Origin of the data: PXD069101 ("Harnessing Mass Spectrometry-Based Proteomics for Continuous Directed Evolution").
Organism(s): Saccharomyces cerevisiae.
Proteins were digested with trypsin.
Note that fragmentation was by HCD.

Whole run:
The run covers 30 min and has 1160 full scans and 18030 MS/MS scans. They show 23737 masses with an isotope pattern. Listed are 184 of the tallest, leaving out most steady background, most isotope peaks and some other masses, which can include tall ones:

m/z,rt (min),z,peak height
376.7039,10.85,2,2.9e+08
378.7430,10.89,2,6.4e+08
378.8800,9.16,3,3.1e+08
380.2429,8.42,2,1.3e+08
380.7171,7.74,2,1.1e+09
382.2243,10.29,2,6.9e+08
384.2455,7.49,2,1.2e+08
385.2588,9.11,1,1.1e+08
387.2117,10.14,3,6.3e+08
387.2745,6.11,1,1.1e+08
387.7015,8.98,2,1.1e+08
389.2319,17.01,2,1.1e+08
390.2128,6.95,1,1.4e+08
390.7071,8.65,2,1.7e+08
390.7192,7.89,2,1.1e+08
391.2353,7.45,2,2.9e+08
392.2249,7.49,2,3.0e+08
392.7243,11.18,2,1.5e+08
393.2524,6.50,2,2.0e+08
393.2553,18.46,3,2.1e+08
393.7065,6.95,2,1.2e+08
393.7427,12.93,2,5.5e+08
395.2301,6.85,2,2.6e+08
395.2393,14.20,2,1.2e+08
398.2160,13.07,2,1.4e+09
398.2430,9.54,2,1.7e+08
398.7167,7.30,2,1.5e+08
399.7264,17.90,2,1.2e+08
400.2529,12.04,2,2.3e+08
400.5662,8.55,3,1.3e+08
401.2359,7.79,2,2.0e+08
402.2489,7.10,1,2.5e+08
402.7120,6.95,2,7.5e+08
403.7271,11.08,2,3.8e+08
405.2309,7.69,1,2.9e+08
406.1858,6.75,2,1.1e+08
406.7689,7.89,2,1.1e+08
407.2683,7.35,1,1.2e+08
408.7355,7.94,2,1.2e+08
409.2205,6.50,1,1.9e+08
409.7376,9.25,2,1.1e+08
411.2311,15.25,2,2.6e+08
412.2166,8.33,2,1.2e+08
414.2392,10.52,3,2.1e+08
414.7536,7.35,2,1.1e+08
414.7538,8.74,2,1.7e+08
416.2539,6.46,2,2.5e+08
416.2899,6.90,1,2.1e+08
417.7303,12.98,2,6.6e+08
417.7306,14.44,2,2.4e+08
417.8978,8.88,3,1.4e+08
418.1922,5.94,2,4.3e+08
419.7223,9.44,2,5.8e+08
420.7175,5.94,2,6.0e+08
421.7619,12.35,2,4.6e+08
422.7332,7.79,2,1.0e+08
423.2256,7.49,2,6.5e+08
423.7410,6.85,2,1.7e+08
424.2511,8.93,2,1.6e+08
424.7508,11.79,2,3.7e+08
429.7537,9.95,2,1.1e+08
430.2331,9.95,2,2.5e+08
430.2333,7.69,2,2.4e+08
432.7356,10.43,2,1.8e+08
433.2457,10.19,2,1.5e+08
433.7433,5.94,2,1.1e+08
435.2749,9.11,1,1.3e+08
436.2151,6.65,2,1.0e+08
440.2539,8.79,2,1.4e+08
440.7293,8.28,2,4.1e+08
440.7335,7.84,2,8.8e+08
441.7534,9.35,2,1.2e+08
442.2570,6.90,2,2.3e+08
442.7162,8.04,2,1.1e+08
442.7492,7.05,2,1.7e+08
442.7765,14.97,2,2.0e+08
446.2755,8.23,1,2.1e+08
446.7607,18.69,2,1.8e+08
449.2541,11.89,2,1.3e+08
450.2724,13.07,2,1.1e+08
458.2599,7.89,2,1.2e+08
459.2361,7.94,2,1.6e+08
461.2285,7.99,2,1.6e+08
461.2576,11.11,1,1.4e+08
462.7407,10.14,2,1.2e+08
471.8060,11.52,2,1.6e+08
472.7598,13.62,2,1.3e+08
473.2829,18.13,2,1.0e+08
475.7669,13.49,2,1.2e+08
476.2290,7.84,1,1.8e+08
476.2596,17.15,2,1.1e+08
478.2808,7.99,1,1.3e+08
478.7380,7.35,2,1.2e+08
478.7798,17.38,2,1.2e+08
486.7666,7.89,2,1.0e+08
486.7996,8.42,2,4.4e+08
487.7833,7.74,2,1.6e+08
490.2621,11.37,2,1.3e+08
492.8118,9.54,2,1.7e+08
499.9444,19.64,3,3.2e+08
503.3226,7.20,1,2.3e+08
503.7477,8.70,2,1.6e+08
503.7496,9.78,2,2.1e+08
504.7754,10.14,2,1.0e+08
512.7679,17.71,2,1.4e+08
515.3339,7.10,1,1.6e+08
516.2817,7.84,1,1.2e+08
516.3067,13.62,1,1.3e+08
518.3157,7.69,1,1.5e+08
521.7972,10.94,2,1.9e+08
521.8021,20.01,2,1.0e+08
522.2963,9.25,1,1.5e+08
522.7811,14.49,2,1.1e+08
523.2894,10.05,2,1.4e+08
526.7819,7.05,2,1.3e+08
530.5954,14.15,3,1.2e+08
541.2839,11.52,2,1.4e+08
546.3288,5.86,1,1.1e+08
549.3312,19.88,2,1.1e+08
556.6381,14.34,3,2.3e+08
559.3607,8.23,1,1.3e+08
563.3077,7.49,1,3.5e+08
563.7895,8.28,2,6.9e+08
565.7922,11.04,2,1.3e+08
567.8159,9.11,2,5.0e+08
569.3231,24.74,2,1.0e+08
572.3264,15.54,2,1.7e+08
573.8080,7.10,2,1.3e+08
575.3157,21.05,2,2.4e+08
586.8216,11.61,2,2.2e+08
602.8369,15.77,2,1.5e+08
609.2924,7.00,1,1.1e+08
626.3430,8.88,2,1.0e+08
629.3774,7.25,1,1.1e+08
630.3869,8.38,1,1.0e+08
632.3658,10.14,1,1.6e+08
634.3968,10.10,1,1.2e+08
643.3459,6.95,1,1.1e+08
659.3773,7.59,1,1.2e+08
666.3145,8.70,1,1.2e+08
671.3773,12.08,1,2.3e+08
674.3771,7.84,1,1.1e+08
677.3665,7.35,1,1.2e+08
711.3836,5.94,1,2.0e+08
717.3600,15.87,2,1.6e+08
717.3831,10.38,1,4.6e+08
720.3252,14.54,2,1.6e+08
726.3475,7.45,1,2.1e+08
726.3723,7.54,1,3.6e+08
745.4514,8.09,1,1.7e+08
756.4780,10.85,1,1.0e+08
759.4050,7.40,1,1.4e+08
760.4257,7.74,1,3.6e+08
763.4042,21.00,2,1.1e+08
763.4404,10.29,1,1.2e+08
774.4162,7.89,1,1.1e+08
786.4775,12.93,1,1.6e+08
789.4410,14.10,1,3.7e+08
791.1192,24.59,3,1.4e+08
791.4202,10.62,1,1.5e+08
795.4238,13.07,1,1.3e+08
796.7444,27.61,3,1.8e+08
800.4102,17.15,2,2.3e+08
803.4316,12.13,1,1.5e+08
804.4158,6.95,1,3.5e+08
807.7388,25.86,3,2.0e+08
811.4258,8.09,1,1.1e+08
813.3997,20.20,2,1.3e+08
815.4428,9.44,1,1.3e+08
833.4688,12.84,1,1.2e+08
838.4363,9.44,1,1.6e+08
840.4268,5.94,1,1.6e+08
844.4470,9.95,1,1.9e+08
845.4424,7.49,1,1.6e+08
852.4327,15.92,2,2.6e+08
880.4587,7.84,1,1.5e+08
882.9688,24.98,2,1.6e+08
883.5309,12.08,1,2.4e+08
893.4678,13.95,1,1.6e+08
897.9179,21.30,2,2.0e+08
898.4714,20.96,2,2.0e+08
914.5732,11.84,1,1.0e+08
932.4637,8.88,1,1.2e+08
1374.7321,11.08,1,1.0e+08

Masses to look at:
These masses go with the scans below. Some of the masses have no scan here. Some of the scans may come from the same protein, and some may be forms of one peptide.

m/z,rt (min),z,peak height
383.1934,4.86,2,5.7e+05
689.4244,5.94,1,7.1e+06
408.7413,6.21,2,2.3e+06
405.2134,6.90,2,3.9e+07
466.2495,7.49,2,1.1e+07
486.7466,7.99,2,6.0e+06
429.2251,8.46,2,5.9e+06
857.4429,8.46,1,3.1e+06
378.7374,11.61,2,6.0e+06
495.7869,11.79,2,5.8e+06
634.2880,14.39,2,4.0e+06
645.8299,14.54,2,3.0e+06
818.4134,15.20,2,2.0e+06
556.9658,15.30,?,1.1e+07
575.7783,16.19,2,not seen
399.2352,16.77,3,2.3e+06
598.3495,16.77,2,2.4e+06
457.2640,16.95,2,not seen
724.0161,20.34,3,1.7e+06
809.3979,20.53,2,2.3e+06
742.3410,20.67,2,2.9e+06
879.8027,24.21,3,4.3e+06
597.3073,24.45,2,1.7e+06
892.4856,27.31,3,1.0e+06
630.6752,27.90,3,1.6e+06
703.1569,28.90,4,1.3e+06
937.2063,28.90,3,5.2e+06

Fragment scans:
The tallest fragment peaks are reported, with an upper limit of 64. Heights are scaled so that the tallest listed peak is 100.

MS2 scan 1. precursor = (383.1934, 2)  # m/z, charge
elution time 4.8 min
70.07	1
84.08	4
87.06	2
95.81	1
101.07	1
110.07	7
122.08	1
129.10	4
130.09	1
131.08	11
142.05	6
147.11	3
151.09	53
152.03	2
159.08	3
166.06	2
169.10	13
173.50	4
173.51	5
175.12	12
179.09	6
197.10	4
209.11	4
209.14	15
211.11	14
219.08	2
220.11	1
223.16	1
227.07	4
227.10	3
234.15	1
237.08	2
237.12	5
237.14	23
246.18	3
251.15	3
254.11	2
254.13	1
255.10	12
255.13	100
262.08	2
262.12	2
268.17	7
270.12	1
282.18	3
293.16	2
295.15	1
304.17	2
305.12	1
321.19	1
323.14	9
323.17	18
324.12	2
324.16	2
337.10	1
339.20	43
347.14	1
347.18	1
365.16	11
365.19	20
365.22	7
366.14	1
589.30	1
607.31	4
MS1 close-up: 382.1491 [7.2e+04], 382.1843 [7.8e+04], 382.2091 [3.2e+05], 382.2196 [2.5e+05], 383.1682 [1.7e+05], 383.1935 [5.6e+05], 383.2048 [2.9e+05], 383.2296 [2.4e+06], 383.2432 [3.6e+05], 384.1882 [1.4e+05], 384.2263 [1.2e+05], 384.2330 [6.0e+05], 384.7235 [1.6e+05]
Assignment: SAGTQSSK
Confidence: fairly confident, 90%
Source protein: Large ribosomal subunit protein eL24A (RPL24A, P04449)
Peak labels: imm. K-NH3 84.08 | imm. Q 101.07 | y1-H2O 129.10 | y1-NH3 130.09 | a2 131.08 | y1 147.11 | b2 159.08 | y2 234.15 | y6-H2O(2+) 295.15 | y6-H2O 589.30 | y6 607.31

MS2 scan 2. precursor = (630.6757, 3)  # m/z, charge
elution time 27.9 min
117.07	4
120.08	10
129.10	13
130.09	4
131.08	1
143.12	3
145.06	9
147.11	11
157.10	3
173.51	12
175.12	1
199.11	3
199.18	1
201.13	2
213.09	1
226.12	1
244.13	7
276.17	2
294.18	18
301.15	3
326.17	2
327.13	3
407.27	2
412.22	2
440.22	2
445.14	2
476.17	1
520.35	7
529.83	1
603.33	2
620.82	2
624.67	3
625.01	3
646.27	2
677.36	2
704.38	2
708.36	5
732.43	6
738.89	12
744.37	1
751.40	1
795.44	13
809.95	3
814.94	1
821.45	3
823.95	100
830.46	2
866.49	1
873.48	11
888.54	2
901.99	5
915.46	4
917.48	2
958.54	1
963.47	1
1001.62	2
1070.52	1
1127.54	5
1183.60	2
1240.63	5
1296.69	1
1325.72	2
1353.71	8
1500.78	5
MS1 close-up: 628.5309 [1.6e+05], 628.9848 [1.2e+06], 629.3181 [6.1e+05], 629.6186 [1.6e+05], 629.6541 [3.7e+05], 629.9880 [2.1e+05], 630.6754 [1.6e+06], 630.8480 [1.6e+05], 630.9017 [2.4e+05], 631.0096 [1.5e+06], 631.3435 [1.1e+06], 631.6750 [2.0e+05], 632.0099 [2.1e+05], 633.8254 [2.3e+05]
Assignment: unknown

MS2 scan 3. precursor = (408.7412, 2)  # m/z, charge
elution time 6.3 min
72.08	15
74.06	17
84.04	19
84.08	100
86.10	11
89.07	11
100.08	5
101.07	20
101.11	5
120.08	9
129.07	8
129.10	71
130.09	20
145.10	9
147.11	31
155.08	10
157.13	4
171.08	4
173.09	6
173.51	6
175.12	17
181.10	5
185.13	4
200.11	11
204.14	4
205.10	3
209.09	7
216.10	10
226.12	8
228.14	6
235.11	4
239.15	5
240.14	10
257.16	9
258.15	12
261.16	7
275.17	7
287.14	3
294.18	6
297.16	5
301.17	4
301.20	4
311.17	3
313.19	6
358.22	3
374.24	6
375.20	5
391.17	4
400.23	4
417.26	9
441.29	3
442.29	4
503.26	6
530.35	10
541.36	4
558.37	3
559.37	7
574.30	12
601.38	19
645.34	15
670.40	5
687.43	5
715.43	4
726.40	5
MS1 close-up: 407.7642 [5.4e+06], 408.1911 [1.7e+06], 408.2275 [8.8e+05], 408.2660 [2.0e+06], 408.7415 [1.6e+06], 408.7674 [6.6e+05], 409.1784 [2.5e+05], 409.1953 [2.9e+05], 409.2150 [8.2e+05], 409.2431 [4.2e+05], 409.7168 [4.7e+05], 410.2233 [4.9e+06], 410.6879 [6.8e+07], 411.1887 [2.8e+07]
Assignment: TNALNKR
Confidence: confident, 99%
Source protein: Glucokinase-1 (GLK1, P17709) (or a close relative)
Peak labels: a1 74.06 | imm. K-NH3 84.08 | imm. L/I 86.10 | imm. K 101.11 | y1 175.12 | b2 216.10 | y4-NH3(2+) 257.16 | b3 287.14 | y5(2+) 301.20 | y6(2+) 358.22 | precursor-NH3(2+) 400.23 | y3 417.26 | y4 530.35 | y5 601.38 | y6 715.43

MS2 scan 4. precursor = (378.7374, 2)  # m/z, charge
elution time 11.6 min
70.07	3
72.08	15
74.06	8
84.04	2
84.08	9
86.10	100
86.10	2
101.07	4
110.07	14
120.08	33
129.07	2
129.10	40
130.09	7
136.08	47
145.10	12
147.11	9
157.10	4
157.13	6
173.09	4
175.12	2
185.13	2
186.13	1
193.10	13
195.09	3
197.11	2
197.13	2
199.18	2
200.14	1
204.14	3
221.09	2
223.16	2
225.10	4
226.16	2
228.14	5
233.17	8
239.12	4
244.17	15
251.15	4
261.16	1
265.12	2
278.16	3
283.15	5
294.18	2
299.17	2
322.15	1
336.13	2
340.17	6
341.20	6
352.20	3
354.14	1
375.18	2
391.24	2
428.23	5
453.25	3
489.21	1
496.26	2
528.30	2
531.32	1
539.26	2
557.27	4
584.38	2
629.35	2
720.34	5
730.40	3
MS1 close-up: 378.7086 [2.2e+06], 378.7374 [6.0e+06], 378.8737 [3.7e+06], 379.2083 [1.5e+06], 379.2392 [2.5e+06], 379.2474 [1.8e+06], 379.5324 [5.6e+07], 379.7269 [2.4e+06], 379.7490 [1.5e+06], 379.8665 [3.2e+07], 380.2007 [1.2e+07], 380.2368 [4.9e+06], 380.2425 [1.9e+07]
Assignment: TALNIPK
Confidence: fairly confident, 90%
Source protein: ATP-dependent RNA helicase DHH1 (DHH1, P39517)
Peak labels: imm. P 70.07 | a1 74.06 | imm. K-NH3 84.08 | imm. L/I 86.10 | y1-H2O 129.10 | y1-NH3 130.09 | a2 145.10 | y1 147.11 | b2 173.09 | y2-H2O 226.16 | y2 244.17 | y5 584.38

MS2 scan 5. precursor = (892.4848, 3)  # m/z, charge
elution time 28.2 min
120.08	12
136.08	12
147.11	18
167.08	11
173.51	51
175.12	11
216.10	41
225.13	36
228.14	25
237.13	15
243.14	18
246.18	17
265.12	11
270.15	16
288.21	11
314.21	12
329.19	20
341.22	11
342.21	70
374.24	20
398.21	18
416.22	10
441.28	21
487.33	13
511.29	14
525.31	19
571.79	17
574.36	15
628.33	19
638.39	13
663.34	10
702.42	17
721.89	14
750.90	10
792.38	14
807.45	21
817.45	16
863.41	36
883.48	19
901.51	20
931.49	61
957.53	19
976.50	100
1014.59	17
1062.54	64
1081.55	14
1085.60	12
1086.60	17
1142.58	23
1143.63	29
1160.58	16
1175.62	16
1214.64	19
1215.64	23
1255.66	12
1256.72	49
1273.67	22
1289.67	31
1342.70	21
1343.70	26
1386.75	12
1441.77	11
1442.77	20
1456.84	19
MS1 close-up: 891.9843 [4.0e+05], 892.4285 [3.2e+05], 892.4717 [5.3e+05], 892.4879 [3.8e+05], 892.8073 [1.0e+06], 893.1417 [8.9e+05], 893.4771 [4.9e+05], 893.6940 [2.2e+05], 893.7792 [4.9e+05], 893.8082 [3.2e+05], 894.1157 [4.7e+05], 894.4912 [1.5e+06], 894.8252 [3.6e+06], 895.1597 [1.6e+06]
Assignment: no peptide assigned

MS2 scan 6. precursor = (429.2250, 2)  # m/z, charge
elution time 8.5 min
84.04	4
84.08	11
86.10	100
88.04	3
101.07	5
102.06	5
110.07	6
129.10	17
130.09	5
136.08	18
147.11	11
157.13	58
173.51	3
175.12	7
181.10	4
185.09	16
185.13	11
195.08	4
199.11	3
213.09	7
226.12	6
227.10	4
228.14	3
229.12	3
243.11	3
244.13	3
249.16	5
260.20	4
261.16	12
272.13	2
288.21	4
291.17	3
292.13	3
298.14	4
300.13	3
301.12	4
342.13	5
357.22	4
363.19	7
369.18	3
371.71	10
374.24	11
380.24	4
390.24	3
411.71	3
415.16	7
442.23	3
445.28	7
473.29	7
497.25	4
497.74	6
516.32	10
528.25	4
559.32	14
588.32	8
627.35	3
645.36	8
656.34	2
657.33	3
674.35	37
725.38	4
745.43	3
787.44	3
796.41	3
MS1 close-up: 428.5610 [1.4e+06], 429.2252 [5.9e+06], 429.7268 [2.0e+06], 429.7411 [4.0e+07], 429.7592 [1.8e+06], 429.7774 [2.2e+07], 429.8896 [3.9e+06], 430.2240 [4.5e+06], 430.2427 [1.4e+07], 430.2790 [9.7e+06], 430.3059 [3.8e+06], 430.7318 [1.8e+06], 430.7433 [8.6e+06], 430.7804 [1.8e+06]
Assignment: DPEAALNK
Confidence: confident, 99%
Source protein: Aldehyde reductase YPR1 (YPR1, Q12458)
Peak labels: imm. E-H2O 84.04 | imm. K-NH3 84.08 | imm. L/I 86.10 | a1 88.04 | imm. E 102.06 | y1-H2O 129.10 | y1-NH3 130.09 | y1 147.11 | AL-CO internal 157.13 | a2 185.09 | AL internal 185.13 | b2-H2O 195.08 | PE-CO internal 199.11 | b2 213.09 | PE internal 227.10 | LN internal 228.14 | y2-NH3 244.13 | y2 261.16 | EAA internal 272.13 | PEA internal 298.14 | b3 342.13 | y3-NH3 357.22 | PEAA internal 369.18 | y7(2+) 371.71 | y3 374.24 | y4 445.28 | y5 516.32 | y6-H2O 627.35 | y6 645.36
Apparently also in the isolation window: IYQSAHDAINR/3 at m/z 429.89, with y1 175.12 | y4 473.29 | y5 588.32 | y6 725.38 | y7 796.41

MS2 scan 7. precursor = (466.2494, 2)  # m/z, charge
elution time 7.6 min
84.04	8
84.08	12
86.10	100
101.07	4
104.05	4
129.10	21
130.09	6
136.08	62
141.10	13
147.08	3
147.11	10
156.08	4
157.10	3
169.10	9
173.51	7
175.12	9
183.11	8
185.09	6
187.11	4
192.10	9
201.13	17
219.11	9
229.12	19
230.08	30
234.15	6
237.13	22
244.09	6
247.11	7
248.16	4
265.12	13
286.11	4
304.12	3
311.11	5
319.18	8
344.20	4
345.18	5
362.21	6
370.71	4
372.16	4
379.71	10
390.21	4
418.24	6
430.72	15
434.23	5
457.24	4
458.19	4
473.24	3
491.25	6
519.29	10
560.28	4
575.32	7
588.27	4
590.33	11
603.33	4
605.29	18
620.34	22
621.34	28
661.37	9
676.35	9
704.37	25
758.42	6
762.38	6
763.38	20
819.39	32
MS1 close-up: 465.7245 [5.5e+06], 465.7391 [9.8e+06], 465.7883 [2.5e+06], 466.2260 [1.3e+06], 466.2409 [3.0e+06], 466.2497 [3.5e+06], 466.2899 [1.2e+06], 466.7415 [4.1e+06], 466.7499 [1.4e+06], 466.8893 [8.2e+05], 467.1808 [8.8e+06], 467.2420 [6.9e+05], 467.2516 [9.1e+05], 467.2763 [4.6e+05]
Assignment: QDLGAAGATK
Confidence: fairly confident, 90%
Source protein: H/ACA ribonucleoprotein complex subunit NHP2 (NHP2, P32495)
Peak labels: imm. Q-NH3 84.04 | imm. K-NH3 84.08 | imm. L/I 86.10 | a1 101.07 | y1-H2O 129.10 | y1-NH3 130.09 | y1 147.11 | b2 244.09 | y2 248.16 | precursor-H2O(2+) 457.24 | y7 575.32

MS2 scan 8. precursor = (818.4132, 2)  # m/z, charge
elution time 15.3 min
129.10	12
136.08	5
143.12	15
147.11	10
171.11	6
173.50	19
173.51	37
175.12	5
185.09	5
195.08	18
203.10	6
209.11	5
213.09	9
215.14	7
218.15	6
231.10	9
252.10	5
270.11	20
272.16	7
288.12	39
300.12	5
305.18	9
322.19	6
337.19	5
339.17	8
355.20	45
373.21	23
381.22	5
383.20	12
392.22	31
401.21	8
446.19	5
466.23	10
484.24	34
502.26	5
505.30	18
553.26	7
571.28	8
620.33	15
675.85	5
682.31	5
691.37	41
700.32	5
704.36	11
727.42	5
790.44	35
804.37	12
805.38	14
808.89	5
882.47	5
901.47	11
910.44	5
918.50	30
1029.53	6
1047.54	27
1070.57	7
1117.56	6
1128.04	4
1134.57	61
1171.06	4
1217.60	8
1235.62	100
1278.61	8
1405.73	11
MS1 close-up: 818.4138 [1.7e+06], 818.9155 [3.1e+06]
Assignment: ETGITSEQVADISSAK
Confidence: confident, 99%
Source protein: NADP-specific glutamate dehydrogenase 1 (GDH1, P07262)
Peak labels: y1-H2O 129.10 | GI-CO internal 143.12 | y1 147.11 | GI internal 171.11 | a2 203.10 | b2-H2O 213.09 | IT internal 215.14 | y2 218.15 | b2 231.10 | b3-H2O 270.11 | TGI internal 272.16 | b3 288.12 | y3 305.18 | a4 373.21 | b4-H2O 383.20 | y4 392.22 | b4 401.21 | TSEQ internal 446.19 | b5-H2O 484.24 | b5 502.26 | y5 505.30 | b6-H2O 571.28 | y6 620.33 | y7 691.37 | b7-H2O 700.32 | y8 790.44 | y9-NH3 901.47 | y9 918.50 | y10-H2O 1029.53 | y10 1047.54 | y11 1134.57 | y12-H2O 1217.60 | y12 1235.62 | y14 1405.73

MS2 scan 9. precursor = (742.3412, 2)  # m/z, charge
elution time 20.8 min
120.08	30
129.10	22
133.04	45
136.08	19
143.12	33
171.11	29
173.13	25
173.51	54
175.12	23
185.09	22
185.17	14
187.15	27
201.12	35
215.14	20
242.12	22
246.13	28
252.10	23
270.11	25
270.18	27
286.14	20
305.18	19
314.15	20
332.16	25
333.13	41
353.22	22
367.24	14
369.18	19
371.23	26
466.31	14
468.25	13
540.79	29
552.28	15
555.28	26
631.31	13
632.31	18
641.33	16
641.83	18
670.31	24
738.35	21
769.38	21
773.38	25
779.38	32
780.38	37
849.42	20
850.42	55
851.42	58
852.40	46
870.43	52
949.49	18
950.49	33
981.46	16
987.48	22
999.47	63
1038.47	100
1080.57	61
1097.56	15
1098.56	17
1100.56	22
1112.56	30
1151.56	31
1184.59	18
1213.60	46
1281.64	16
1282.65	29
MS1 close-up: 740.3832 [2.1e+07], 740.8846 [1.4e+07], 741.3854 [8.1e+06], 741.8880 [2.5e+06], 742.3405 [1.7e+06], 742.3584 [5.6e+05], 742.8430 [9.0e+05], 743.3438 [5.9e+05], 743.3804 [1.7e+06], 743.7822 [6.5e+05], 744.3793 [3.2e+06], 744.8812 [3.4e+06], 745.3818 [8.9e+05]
Assignment: TAC(+57.02)IWNADEFTR
Confidence: confident, 99%
Source protein: Pentafunctional AROM polypeptide (ARO1, P08566)
Peak labels: imm. F 120.08 | imm. C(cam) 133.04 | y1 175.12 | b3 333.13 | y4 552.28 | y6 738.35 | y8 1038.47 | y9 1151.56

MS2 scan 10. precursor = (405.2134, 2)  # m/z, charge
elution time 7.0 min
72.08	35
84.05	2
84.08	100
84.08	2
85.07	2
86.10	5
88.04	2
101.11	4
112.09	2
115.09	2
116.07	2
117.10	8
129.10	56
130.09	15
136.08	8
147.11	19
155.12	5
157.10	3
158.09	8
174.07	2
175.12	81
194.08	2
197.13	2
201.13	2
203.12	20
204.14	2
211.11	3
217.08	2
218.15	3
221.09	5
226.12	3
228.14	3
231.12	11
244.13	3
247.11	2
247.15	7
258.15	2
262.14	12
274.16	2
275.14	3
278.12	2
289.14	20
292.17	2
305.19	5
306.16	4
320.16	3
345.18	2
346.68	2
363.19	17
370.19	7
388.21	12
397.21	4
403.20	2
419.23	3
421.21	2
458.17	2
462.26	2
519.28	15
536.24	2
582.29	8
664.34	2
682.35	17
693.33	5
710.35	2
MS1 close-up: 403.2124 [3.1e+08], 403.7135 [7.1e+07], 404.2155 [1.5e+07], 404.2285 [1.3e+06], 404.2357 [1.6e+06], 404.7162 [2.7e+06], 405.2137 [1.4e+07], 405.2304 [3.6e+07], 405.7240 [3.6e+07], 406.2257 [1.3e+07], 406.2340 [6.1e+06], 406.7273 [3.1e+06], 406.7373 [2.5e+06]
Assignment: VQYNSAK
Confidence: confident, 99%
Source protein: NADP-specific glutamate dehydrogenase 1 (GDH1, P07262)
Peak labels: imm. V 72.08 | imm. Q-NH3 84.05 | imm. K-NH3 84.08 | imm. K 101.11 | y1-H2O 129.10 | y1-NH3 130.09 | imm. Y 136.08 | y1 147.11 | y2-NH3 201.13 | b2-NH3 211.11 | y2 218.15 | b2 228.14 | y3 305.19 | y6-H2O(2+) 346.68 | y4 419.23 | y5 582.29 | y6-NH3 693.33 | y6 710.35
Apparently also in the isolation window: KYGVTDK/2 at m/z 405.72, with y2 262.14 | b2 292.17 | y3 363.19 | y4 462.26 | y5 519.28 | b6 664.34 | y6 682.35

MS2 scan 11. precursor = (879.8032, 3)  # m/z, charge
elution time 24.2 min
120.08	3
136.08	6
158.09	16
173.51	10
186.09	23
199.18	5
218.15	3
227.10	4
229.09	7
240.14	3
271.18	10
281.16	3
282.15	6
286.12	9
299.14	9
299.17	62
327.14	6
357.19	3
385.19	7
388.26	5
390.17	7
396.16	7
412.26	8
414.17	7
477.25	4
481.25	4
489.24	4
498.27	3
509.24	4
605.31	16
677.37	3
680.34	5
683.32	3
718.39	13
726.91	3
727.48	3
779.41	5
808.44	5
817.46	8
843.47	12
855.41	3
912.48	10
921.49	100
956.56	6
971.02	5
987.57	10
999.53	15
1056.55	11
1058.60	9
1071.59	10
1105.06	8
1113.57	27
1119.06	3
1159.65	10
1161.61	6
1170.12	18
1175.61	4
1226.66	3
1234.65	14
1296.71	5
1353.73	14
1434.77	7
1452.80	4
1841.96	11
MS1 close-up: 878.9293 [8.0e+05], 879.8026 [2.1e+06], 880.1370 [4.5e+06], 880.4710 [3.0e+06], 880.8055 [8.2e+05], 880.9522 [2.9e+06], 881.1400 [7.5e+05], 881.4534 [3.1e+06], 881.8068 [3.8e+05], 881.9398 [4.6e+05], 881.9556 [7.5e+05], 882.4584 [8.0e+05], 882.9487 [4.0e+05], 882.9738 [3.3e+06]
Assignment: NALINNGVPEYVGHTAGLVIGAGGTSR
Confidence: confident, 99%
Source protein: Pentafunctional AROM polypeptide (ARO1, P08566)
Peak labels: imm. Y 136.08 | a2 158.09 | b2 186.09 | PE internal 227.10 | NN internal 229.09 | a3 271.18 | b3-H2O 281.16 | b3-NH3 282.15 | NNG internal 286.12 | b3 299.17 | NNGV internal 385.19 | PEY internal 390.17 | b4 412.26 | y5 477.25 | VPEY internal 489.24 | y7 605.31 | y15(2+) 677.37 | b7-NH3 680.34 | PEYVGH internal 683.32 | y8 718.39 | y16(2+) 726.91 | b8-NH3 779.41 | y17(2+) 808.44 | y9 817.46 | y19-H2O(2+) 912.48 | y19(2+) 921.49 | y20(2+) 971.02 | y11 987.57 | y21(2+) 999.53 | y22(2+) 1056.55 | y12 1058.60 | y23-NH3(2+) 1105.06 | y23(2+) 1113.57 | y13 1159.65 | y24-NH3(2+) 1161.61 | y24(2+) 1170.12 | y25(2+) 1226.66 | y14 1296.71 | y15 1353.73 | y16 1452.80 | y19 1841.96

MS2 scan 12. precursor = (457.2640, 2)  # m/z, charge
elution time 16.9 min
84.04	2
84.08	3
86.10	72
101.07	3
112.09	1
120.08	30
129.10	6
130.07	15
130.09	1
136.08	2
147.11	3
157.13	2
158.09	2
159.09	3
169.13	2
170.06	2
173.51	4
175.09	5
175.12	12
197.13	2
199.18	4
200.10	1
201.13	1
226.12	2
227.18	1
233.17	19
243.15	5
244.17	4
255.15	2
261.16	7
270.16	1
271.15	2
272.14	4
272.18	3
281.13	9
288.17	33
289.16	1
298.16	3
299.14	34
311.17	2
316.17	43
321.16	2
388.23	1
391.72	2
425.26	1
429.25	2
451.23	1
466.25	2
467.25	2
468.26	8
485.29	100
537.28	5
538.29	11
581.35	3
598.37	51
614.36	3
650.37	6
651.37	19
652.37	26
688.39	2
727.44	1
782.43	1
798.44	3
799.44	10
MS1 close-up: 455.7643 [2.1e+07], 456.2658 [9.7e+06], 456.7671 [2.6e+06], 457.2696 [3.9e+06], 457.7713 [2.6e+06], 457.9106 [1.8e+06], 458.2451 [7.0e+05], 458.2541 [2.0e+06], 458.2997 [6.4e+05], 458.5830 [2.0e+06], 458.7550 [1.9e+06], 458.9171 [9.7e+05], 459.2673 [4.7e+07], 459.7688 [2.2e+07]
Assignment: WLIEGAPK
Confidence: fairly confident, 90%
Source protein: Glycogen [starch] synthase isoform 2 (GSY2, P27472)
Peak labels: imm. E-H2O 84.04 | imm. K-NH3 84.08 | imm. L/I 86.10 | y1-H2O 129.10 | y1-NH3 130.09 | y1 147.11 | imm. W 159.09 | y2 244.17 | a2 272.18 | y6 614.36 | y7 727.44

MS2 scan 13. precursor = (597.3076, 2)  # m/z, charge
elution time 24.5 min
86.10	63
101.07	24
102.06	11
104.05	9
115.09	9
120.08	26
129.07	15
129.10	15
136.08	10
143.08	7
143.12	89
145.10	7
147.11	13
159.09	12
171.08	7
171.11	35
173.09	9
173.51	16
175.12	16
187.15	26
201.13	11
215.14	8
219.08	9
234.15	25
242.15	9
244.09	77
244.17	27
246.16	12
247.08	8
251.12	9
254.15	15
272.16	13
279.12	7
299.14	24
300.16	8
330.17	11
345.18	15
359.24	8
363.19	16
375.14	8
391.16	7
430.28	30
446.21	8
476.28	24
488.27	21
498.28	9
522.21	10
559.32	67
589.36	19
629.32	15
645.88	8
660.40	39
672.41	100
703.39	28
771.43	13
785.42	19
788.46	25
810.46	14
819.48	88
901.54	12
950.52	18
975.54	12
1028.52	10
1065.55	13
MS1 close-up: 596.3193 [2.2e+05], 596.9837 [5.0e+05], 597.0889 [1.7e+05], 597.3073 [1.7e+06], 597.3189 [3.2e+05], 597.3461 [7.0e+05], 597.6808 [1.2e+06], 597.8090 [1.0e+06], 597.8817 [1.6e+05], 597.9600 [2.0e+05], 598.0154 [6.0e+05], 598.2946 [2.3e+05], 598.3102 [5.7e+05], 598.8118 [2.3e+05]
Assignment: GADMFIEALAR
Confidence: confident, 99%
Source protein: Glycogen [starch] synthase isoform 2 (GSY2, P27472)
Peak labels: imm. L/I 86.10 | a2 101.07 | imm. E 102.06 | imm. M 104.05 | imm. F 120.08 | b2 129.07 | y1 175.12 | DM-CO internal 219.08 | b3 244.09 | y2 246.16 | DM internal 247.08 | MF-CO internal 251.12 | MF internal 279.12 | y3 359.24 | b4 375.14 | y4 430.28 | b5 522.21 | y5 559.32 | y6 672.41 | y7 819.48 | y8 950.52 | y9 1065.55

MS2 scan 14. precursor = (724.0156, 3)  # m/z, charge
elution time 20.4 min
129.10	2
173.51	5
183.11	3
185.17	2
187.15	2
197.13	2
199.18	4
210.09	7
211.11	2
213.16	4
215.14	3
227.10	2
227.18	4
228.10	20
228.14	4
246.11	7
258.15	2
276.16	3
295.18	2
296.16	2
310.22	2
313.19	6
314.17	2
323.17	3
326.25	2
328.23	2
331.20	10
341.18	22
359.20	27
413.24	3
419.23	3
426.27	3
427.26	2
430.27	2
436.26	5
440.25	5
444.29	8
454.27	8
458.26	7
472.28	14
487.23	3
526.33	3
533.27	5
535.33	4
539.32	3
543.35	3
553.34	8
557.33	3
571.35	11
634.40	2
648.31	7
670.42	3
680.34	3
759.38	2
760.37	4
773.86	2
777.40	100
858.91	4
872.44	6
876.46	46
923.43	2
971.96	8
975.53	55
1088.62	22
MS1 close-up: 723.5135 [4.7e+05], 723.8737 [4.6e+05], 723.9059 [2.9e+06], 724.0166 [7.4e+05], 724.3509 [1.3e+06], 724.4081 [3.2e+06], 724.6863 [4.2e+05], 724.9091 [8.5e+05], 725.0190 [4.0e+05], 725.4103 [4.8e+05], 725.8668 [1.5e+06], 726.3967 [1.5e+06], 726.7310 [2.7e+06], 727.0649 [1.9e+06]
Assignment: LNPEGLTQEEVDKYYDEK
Confidence: fairly confident, 90%
Source protein: Phosphatidylinositol transfer protein SFH5 (SFH5, P47008)
Peak labels: y1-H2O 129.10 | b2-NH3 211.11 | b2 228.14 | y2-H2O 258.15 | y2 276.16 | y16(3+) 648.31 | y12(2+) 773.86 | y14(2+) 858.91 | y15(2+) 923.43 | y16(2+) 971.96

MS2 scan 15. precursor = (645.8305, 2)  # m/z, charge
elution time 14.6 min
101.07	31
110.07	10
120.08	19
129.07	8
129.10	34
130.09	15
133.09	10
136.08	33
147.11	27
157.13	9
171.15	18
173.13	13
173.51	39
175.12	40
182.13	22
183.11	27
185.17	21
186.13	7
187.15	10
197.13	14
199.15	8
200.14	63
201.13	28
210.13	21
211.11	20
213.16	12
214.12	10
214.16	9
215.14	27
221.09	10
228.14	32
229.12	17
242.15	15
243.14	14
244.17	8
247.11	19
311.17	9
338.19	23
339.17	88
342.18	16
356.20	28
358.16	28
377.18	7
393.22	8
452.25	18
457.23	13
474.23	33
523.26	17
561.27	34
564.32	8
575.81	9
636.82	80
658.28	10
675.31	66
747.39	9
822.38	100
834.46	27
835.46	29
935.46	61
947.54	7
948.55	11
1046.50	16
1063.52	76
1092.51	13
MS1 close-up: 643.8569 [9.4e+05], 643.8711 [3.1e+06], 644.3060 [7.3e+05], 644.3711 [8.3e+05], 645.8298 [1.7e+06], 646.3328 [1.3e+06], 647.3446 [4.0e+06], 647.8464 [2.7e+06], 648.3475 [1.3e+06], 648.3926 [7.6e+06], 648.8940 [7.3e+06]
Assignment: QVQLFNSPSDR
Confidence: confident, 99%
Source protein: Glycogen [starch] synthase isoform 2 (GSY2, P27472)
Peak labels: a1 101.07 | imm. F 120.08 | y1 175.12 | a2 200.14 | b2-H2O 210.13 | b2-NH3 211.11 | QL-CO internal 214.16 | b2 228.14 | QL internal 242.15 | b3-H2O 338.19 | b3-NH3 339.17 | b3 356.20 | y3 377.18 | b4-NH3 452.25 | y4 474.23 | y9-H2O(2+) 523.26 | y5 561.27 | precursor-H2O(2+) 636.82 | y6-NH3 658.28 | y6 675.31 | y7 822.38 | y8 935.46 | y9-NH3 1046.50 | y9 1063.52

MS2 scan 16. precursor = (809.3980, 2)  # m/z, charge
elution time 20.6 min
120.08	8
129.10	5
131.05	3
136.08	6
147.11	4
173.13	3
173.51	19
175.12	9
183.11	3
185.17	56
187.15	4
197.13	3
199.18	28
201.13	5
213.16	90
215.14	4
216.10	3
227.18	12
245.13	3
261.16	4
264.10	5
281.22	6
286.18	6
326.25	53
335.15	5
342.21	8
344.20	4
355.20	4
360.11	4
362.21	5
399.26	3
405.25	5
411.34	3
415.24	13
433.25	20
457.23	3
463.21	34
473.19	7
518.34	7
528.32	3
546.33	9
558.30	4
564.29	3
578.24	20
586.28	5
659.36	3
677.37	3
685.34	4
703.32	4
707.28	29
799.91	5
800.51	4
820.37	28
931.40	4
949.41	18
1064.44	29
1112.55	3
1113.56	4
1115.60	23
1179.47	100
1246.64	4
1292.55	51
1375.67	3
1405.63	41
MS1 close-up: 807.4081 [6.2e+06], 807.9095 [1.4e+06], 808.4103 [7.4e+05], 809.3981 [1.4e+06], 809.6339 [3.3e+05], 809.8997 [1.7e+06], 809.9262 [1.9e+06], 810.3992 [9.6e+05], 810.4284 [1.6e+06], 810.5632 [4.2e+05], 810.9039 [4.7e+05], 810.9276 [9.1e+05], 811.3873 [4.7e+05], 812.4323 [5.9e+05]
Assignment: IVLIDDELEDGAC(+57.02)R
Confidence: confident, 99%
Source protein: Cell division control protein 48 (CDC48, P25694)
Peak labels: y1 175.12 | a2 185.17 | LI-CO internal 199.18 | b2 213.16 | LI internal 227.18 | b3 326.25 | y2 335.15 | LID internal 342.21 | DDE internal 360.11 | LIDD internal 457.23 | y4 463.21 | IDDE internal 473.19 | y5 578.24 | y12(2+) 703.32 | y6 707.28 | y7 820.37 | y8-H2O 931.40 | y8 949.41 | y9 1064.44 | y10 1179.47 | y11 1292.55 | y12 1405.63

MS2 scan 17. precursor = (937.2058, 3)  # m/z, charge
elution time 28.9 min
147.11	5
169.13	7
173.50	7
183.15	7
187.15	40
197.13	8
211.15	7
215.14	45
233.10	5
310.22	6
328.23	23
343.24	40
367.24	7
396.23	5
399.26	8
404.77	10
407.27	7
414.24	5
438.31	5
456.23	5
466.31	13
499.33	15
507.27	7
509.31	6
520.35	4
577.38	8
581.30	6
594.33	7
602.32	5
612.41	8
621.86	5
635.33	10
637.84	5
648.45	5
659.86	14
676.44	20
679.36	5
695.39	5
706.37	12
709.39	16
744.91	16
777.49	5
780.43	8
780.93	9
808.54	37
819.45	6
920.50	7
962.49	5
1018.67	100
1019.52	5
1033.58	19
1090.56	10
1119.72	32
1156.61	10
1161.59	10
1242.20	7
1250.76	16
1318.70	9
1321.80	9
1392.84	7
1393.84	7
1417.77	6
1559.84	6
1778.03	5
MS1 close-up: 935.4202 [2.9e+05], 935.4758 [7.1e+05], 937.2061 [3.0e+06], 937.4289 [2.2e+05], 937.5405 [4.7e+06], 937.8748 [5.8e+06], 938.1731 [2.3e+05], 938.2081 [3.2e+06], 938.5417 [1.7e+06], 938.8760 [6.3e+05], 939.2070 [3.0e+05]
Assignment: TIIAGAGGAAHLPGMVAAMTPLPVIGVPVK
Confidence: confident, 99%
Source protein: Phosphoribosylaminoimidazole carboxylase (ADE2, P21264)
Peak labels: y1 147.11 | LP-CO internal 183.15 | a2 187.15 | b2-H2O 197.13 | LP internal 211.15 | b2 215.14 | MT internal 233.10 | b3-H2O 310.22 | b3 328.23 | y3 343.24 | PVIG internal 367.24 | b4 399.26 | y8(2+) 404.77 | PLPV internal 407.27 | PGMVA internal 456.23 | PVIGV internal 466.31 | y5 499.33 | b6-H2O 509.31 | PLPVI internal 520.35 | PLPVIG internal 577.38 | b14(2+) 594.33 | y6 612.41 | b15(2+) 659.86 | b16(2+) 709.39 | b17(2+) 744.91 | b18(2+) 780.43 | b18(2+) iso1 780.93 | y8 808.54 | b11 920.50 | y10 1018.67 | b12 1033.58 | y11 1119.72 | y12 1250.76 | b15 1318.70 | y13 1321.80 | y14 1392.84 | y14 iso1 1393.84 | b16 1417.77 | b18 1559.84

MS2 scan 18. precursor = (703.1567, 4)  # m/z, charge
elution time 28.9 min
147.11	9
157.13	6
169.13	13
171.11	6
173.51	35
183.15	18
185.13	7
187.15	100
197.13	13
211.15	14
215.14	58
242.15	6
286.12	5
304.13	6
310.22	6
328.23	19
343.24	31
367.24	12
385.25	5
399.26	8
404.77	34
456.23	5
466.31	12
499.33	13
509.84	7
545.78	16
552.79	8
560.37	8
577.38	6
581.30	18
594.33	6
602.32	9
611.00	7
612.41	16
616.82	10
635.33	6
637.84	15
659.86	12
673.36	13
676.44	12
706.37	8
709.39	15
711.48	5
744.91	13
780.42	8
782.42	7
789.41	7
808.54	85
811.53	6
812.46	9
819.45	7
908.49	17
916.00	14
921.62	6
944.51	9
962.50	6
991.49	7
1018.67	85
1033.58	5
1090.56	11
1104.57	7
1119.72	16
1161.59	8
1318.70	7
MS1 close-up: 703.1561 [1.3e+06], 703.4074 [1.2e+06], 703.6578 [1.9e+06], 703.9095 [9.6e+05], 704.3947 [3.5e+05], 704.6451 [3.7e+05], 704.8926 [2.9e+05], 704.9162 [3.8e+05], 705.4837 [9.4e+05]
Same neutral mass as scan 17, in a different charge state and at about the same time. Recurring here: that scan's y1, y3, y5, y6, y8, y8(2+), y10 and y11.
Assignment: TIIAGAGGAAHLPGMVAAMTPLPVIGVPVK
Confidence: confident, 99%
Source protein: Phosphoribosylaminoimidazole carboxylase (ADE2, P21264)
Peak labels: y1 147.11 | IA-CO internal 157.13 | VA internal 171.11 | LP-CO internal 183.15 | IA internal 185.13 | a2 187.15 | b2-H2O 197.13 | LP internal 211.15 | b2 215.14 | IAG internal 242.15 | PGM internal 286.12 | AMT internal 304.13 | b3-H2O 310.22 | b3 328.23 | y3 343.24 | PVIG internal 367.24 | b4 399.26 | y8(2+) 404.77 | PGMVA internal 456.23 | PVIGV internal 466.31 | y5 499.33 | y10(2+) 509.84 | y11(2+) 560.37 | PLPVIG internal 577.38 | b14(2+) 594.33 | y6 612.41 | b15(2+) 659.86 | b16(2+) 709.39 | y7 711.48 | b17(2+) 744.91 | b18(2+) 780.42 | y8 808.54 | y9 921.62 | y10 1018.67 | y11 1119.72 | b15 1318.70

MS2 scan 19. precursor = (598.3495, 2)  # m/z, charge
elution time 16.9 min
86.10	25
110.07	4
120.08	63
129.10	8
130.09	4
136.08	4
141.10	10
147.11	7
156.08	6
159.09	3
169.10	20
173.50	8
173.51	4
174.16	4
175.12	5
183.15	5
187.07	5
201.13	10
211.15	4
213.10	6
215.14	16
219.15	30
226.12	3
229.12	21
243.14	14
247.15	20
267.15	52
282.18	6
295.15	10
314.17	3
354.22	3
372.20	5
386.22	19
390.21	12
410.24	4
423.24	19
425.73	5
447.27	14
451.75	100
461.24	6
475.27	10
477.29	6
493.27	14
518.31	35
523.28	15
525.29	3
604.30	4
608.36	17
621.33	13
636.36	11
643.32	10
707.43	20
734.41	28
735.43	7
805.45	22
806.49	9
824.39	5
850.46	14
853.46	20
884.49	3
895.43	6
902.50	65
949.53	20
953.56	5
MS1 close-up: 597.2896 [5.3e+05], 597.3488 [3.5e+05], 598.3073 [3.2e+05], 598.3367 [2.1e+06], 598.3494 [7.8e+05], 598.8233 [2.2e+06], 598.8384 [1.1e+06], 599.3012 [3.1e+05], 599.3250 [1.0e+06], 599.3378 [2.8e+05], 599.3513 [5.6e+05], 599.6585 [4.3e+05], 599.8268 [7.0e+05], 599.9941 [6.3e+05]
Assignment: ELFVVGKPIGH
Confidence: confident, 99%
Source protein: Pentafunctional AROM polypeptide (ARO1, P08566)
Peak labels: imm. L/I 86.10 | imm. H 110.07 | imm. F 120.08 | y1 156.08 | y2 213.10 | a2 215.14 | b2 243.14 | y7(2+) 354.22 | b3-H2O 372.20 | b3 390.21 | y4 423.24 | y9(2+) 477.29 | y6 608.36 | y7 707.43 | y8 806.49 | y9 953.56

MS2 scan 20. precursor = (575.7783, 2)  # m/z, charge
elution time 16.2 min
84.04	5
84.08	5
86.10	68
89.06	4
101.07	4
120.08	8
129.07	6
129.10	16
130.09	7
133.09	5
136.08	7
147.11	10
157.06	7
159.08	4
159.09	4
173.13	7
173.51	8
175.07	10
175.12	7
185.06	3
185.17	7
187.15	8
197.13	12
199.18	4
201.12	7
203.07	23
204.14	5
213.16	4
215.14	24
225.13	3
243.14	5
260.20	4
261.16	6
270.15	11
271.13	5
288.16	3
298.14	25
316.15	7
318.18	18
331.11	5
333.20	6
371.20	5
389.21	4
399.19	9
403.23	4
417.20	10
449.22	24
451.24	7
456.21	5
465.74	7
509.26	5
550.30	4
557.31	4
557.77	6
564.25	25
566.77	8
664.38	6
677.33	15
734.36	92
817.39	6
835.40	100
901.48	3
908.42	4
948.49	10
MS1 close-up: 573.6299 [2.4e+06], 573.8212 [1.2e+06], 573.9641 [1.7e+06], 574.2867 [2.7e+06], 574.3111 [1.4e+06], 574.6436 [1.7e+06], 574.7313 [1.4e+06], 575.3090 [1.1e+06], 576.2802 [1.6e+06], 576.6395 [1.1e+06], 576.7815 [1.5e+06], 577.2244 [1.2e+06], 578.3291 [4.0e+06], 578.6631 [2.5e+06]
Assignment: N(+0.98)SLTGLDMGGGK
Confidence: confident, 98%
Source protein: NADP-specific glutamate dehydrogenase 1 (GDH1, P07262)
Peak labels: imm. K-NH3 84.08 | imm. L/I 86.10 | y1-H2O 129.10 | y1-NH3 130.09 | y1 147.11 | TG internal 159.08 | SL-CO internal 173.13 | a2 175.07 | b2-H2O 185.06 | LT-CO internal 187.15 | LT-H2O internal 197.13 | SL internal 201.12 | b2 203.07 | y2 204.14 | LT internal 215.14 | y3 261.16 | a3 288.16 | b3-H2O 298.14 | b3 316.15 | y4 318.18 | a4 389.21 | b4-H2O 399.19 | b4 417.20 | y5 449.22 | b5-H2O 456.21 | y10-H2O(2+) 465.74 | y11-H2O(2+) 509.26 | y6 564.25 | precursor-H2O(2+) 566.77 | y7 677.33 | y8 734.36 | y9-H2O 817.39 | y9 835.40 | y10 948.49

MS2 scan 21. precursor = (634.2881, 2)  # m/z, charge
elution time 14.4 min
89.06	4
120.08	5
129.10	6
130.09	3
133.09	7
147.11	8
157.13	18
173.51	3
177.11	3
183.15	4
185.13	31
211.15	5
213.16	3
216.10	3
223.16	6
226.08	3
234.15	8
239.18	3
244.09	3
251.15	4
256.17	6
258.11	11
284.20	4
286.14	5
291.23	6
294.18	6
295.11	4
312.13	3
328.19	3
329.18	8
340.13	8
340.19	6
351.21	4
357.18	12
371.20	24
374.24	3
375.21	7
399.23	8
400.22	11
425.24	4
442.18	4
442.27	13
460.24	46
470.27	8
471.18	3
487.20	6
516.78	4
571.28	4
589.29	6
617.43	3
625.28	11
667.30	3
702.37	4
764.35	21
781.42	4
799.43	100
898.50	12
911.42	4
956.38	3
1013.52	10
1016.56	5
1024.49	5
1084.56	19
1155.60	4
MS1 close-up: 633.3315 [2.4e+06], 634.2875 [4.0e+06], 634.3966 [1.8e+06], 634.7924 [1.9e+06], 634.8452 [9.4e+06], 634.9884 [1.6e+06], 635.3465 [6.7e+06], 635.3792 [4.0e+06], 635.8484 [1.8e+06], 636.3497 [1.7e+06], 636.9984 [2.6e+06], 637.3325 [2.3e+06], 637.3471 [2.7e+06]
Assignment: QGGNFPDEEFK
Confidence: fairly confident, 90%
Source protein: Pentafunctional AROM polypeptide (ARO1, P08566)
Peak labels: imm. F 120.08 | y1-H2O 129.10 | y1-NH3 130.09 | y1 147.11 | b3-NH3 226.08 | y2 294.18 | b4-NH3 340.13 | b5-NH3 487.20 | precursor-H2O(2+) 625.28 | y5 667.30 | y6 764.35 | y7 911.42 | b9-H2O 956.38

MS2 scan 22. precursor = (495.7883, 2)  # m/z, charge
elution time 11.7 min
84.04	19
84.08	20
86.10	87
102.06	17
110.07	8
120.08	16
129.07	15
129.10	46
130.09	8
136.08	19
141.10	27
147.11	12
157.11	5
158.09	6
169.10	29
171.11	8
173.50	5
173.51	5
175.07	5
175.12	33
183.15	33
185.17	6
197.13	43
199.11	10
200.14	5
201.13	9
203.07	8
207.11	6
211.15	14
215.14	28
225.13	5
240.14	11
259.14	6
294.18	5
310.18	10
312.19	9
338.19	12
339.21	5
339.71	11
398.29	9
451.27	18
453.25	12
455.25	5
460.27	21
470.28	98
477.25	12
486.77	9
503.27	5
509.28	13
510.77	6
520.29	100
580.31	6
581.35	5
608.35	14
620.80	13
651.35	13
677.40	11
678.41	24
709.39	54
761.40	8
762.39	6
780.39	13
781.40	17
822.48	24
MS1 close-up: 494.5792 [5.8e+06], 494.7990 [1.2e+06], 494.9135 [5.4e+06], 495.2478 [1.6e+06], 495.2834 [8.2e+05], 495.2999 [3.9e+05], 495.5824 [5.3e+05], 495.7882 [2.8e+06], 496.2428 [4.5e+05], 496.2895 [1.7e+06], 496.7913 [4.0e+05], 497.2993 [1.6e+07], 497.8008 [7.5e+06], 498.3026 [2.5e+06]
Assignment: APITVAQYK
Confidence: confident, 99%
Source protein: Glycogen [starch] synthase isoform 2 (GSY2, P27472)
Peak labels: imm. Q-NH3 84.04 | imm. K-NH3 84.08 | imm. L/I 86.10 | y1-H2O 129.10 | y1-NH3 130.09 | imm. Y 136.08 | a2 141.10 | y1 147.11 | b2 169.10 | PIT-H2O internal 294.18 | y2 310.18 | PIT internal 312.19 | y8-H2O(2+) 451.27 | y8(2+) 460.27 | y4 509.28 | y5 608.35 | y6 709.39 | y7 822.48

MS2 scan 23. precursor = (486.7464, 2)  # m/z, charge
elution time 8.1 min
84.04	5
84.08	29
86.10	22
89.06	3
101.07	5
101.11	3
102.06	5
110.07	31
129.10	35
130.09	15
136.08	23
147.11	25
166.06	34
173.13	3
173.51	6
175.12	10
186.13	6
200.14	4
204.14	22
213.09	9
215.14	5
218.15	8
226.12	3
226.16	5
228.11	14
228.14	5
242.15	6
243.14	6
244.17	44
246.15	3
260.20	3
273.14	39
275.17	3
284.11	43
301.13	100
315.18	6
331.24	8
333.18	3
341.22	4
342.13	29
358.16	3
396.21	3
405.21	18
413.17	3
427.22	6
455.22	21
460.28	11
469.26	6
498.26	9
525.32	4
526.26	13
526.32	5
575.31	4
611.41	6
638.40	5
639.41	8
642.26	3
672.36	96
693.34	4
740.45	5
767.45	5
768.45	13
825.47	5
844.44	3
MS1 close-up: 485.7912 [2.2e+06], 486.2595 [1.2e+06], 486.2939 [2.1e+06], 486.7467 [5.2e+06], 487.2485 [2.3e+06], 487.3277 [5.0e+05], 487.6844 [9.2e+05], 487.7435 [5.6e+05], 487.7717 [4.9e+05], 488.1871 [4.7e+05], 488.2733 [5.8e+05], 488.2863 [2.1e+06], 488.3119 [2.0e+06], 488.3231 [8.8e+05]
Assignment: YHPDELAK
Confidence: confident, 99%
Source protein: Glucokinase-1 (GLK1, P17709)
Peak labels: imm. E-H2O 84.04 | imm. K-NH3 84.08 | imm. L/I 86.10 | imm. K 101.11 | imm. E 102.06 | imm. H 110.07 | y1-H2O 129.10 | y1-NH3 130.09 | imm. Y 136.08 | y1 147.11 | y2-H2O 200.14 | PD internal 213.09 | EL-CO internal 215.14 | y2 218.15 | EL internal 243.14 | a2 273.14 | b2 301.13 | y3 331.24 | PDE internal 342.13 | DEL internal 358.16 | y7-H2O(2+) 396.21 | y7(2+) 405.21 | PDEL internal 455.22 | y4 460.28 | PDELA internal 526.26 | y5 575.31 | b5 642.26 | y6 672.36

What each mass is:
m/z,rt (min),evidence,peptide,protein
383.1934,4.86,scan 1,SAGTQSSK,RPL24A
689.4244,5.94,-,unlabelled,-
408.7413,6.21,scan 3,TNALNKR,GLK1 (or a close relative)
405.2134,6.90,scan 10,VQYNSAK,GDH1
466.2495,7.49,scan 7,QDLGAAGATK,NHP2
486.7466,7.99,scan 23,YHPDELAK,GLK1
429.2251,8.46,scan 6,DPEAALNK,YPR1
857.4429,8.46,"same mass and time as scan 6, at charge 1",DPEAALNK,YPR1
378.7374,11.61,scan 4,TALNIPK,DHH1
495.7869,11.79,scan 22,APITVAQYK,GSY2
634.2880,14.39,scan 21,QGGNFPDEEFK,ARO1
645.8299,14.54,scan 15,QVQLFNSPSDR,GSY2
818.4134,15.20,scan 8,ETGITSEQVADISSAK,GDH1
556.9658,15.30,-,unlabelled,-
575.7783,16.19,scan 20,N(+0.98)SLTGLDMGGGK,GDH1
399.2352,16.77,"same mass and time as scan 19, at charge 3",ELFVVGKPIGH,ARO1
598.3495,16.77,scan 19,ELFVVGKPIGH,ARO1
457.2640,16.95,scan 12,WLIEGAPK,GSY2
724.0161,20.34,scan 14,LNPEGLTQEEVDKYYDEK,SFH5
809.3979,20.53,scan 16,IVLIDDELEDGAC(+57.02)R,CDC48
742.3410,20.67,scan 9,TAC(+57.02)IWNADEFTR,ARO1
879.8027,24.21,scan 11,NALINNGVPEYVGHTAGLVIGAGGTSR,ARO1
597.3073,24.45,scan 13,GADMFIEALAR,GSY2
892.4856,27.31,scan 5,unlabelled,-
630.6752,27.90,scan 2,unlabelled,-
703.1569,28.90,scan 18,TIIAGAGGAAHLPGMVAAMTPLPVIGVPVK,ADE2
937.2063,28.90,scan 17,TIIAGAGGAAHLPGMVAAMTPLPVIGVPVK,ADE2

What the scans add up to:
- Scans 3 and 23: 2 peptides of Glucokinase-1 (GLK1, P17709). These scans cover residues 143-150 and 433-439 of its 500 residues. 1 of the peptides could also come from a close relative.
- Scans 8, 10 and 20: 3 peptides of NADP-specific glutamate dehydrogenase 1 (GDH1, P07262). These scans cover residues 64-70, 99-110 and 256-271 of its 454 residues.
- Scans 9, 11, 19 and 21: 4 peptides of Pentafunctional AROM polypeptide (ARO1, P08566). These scans cover residues 193-204, 1143-1153, 1308-1318 and 1413-1439 of its 1588 residues.
- Scans 12, 13, 15 and 22: 4 peptides of Glycogen [starch] synthase isoform 2 (GSY2, P27472). These scans cover residues 32-40, 95-102, 327-337 and 461-471 of its 705 residues.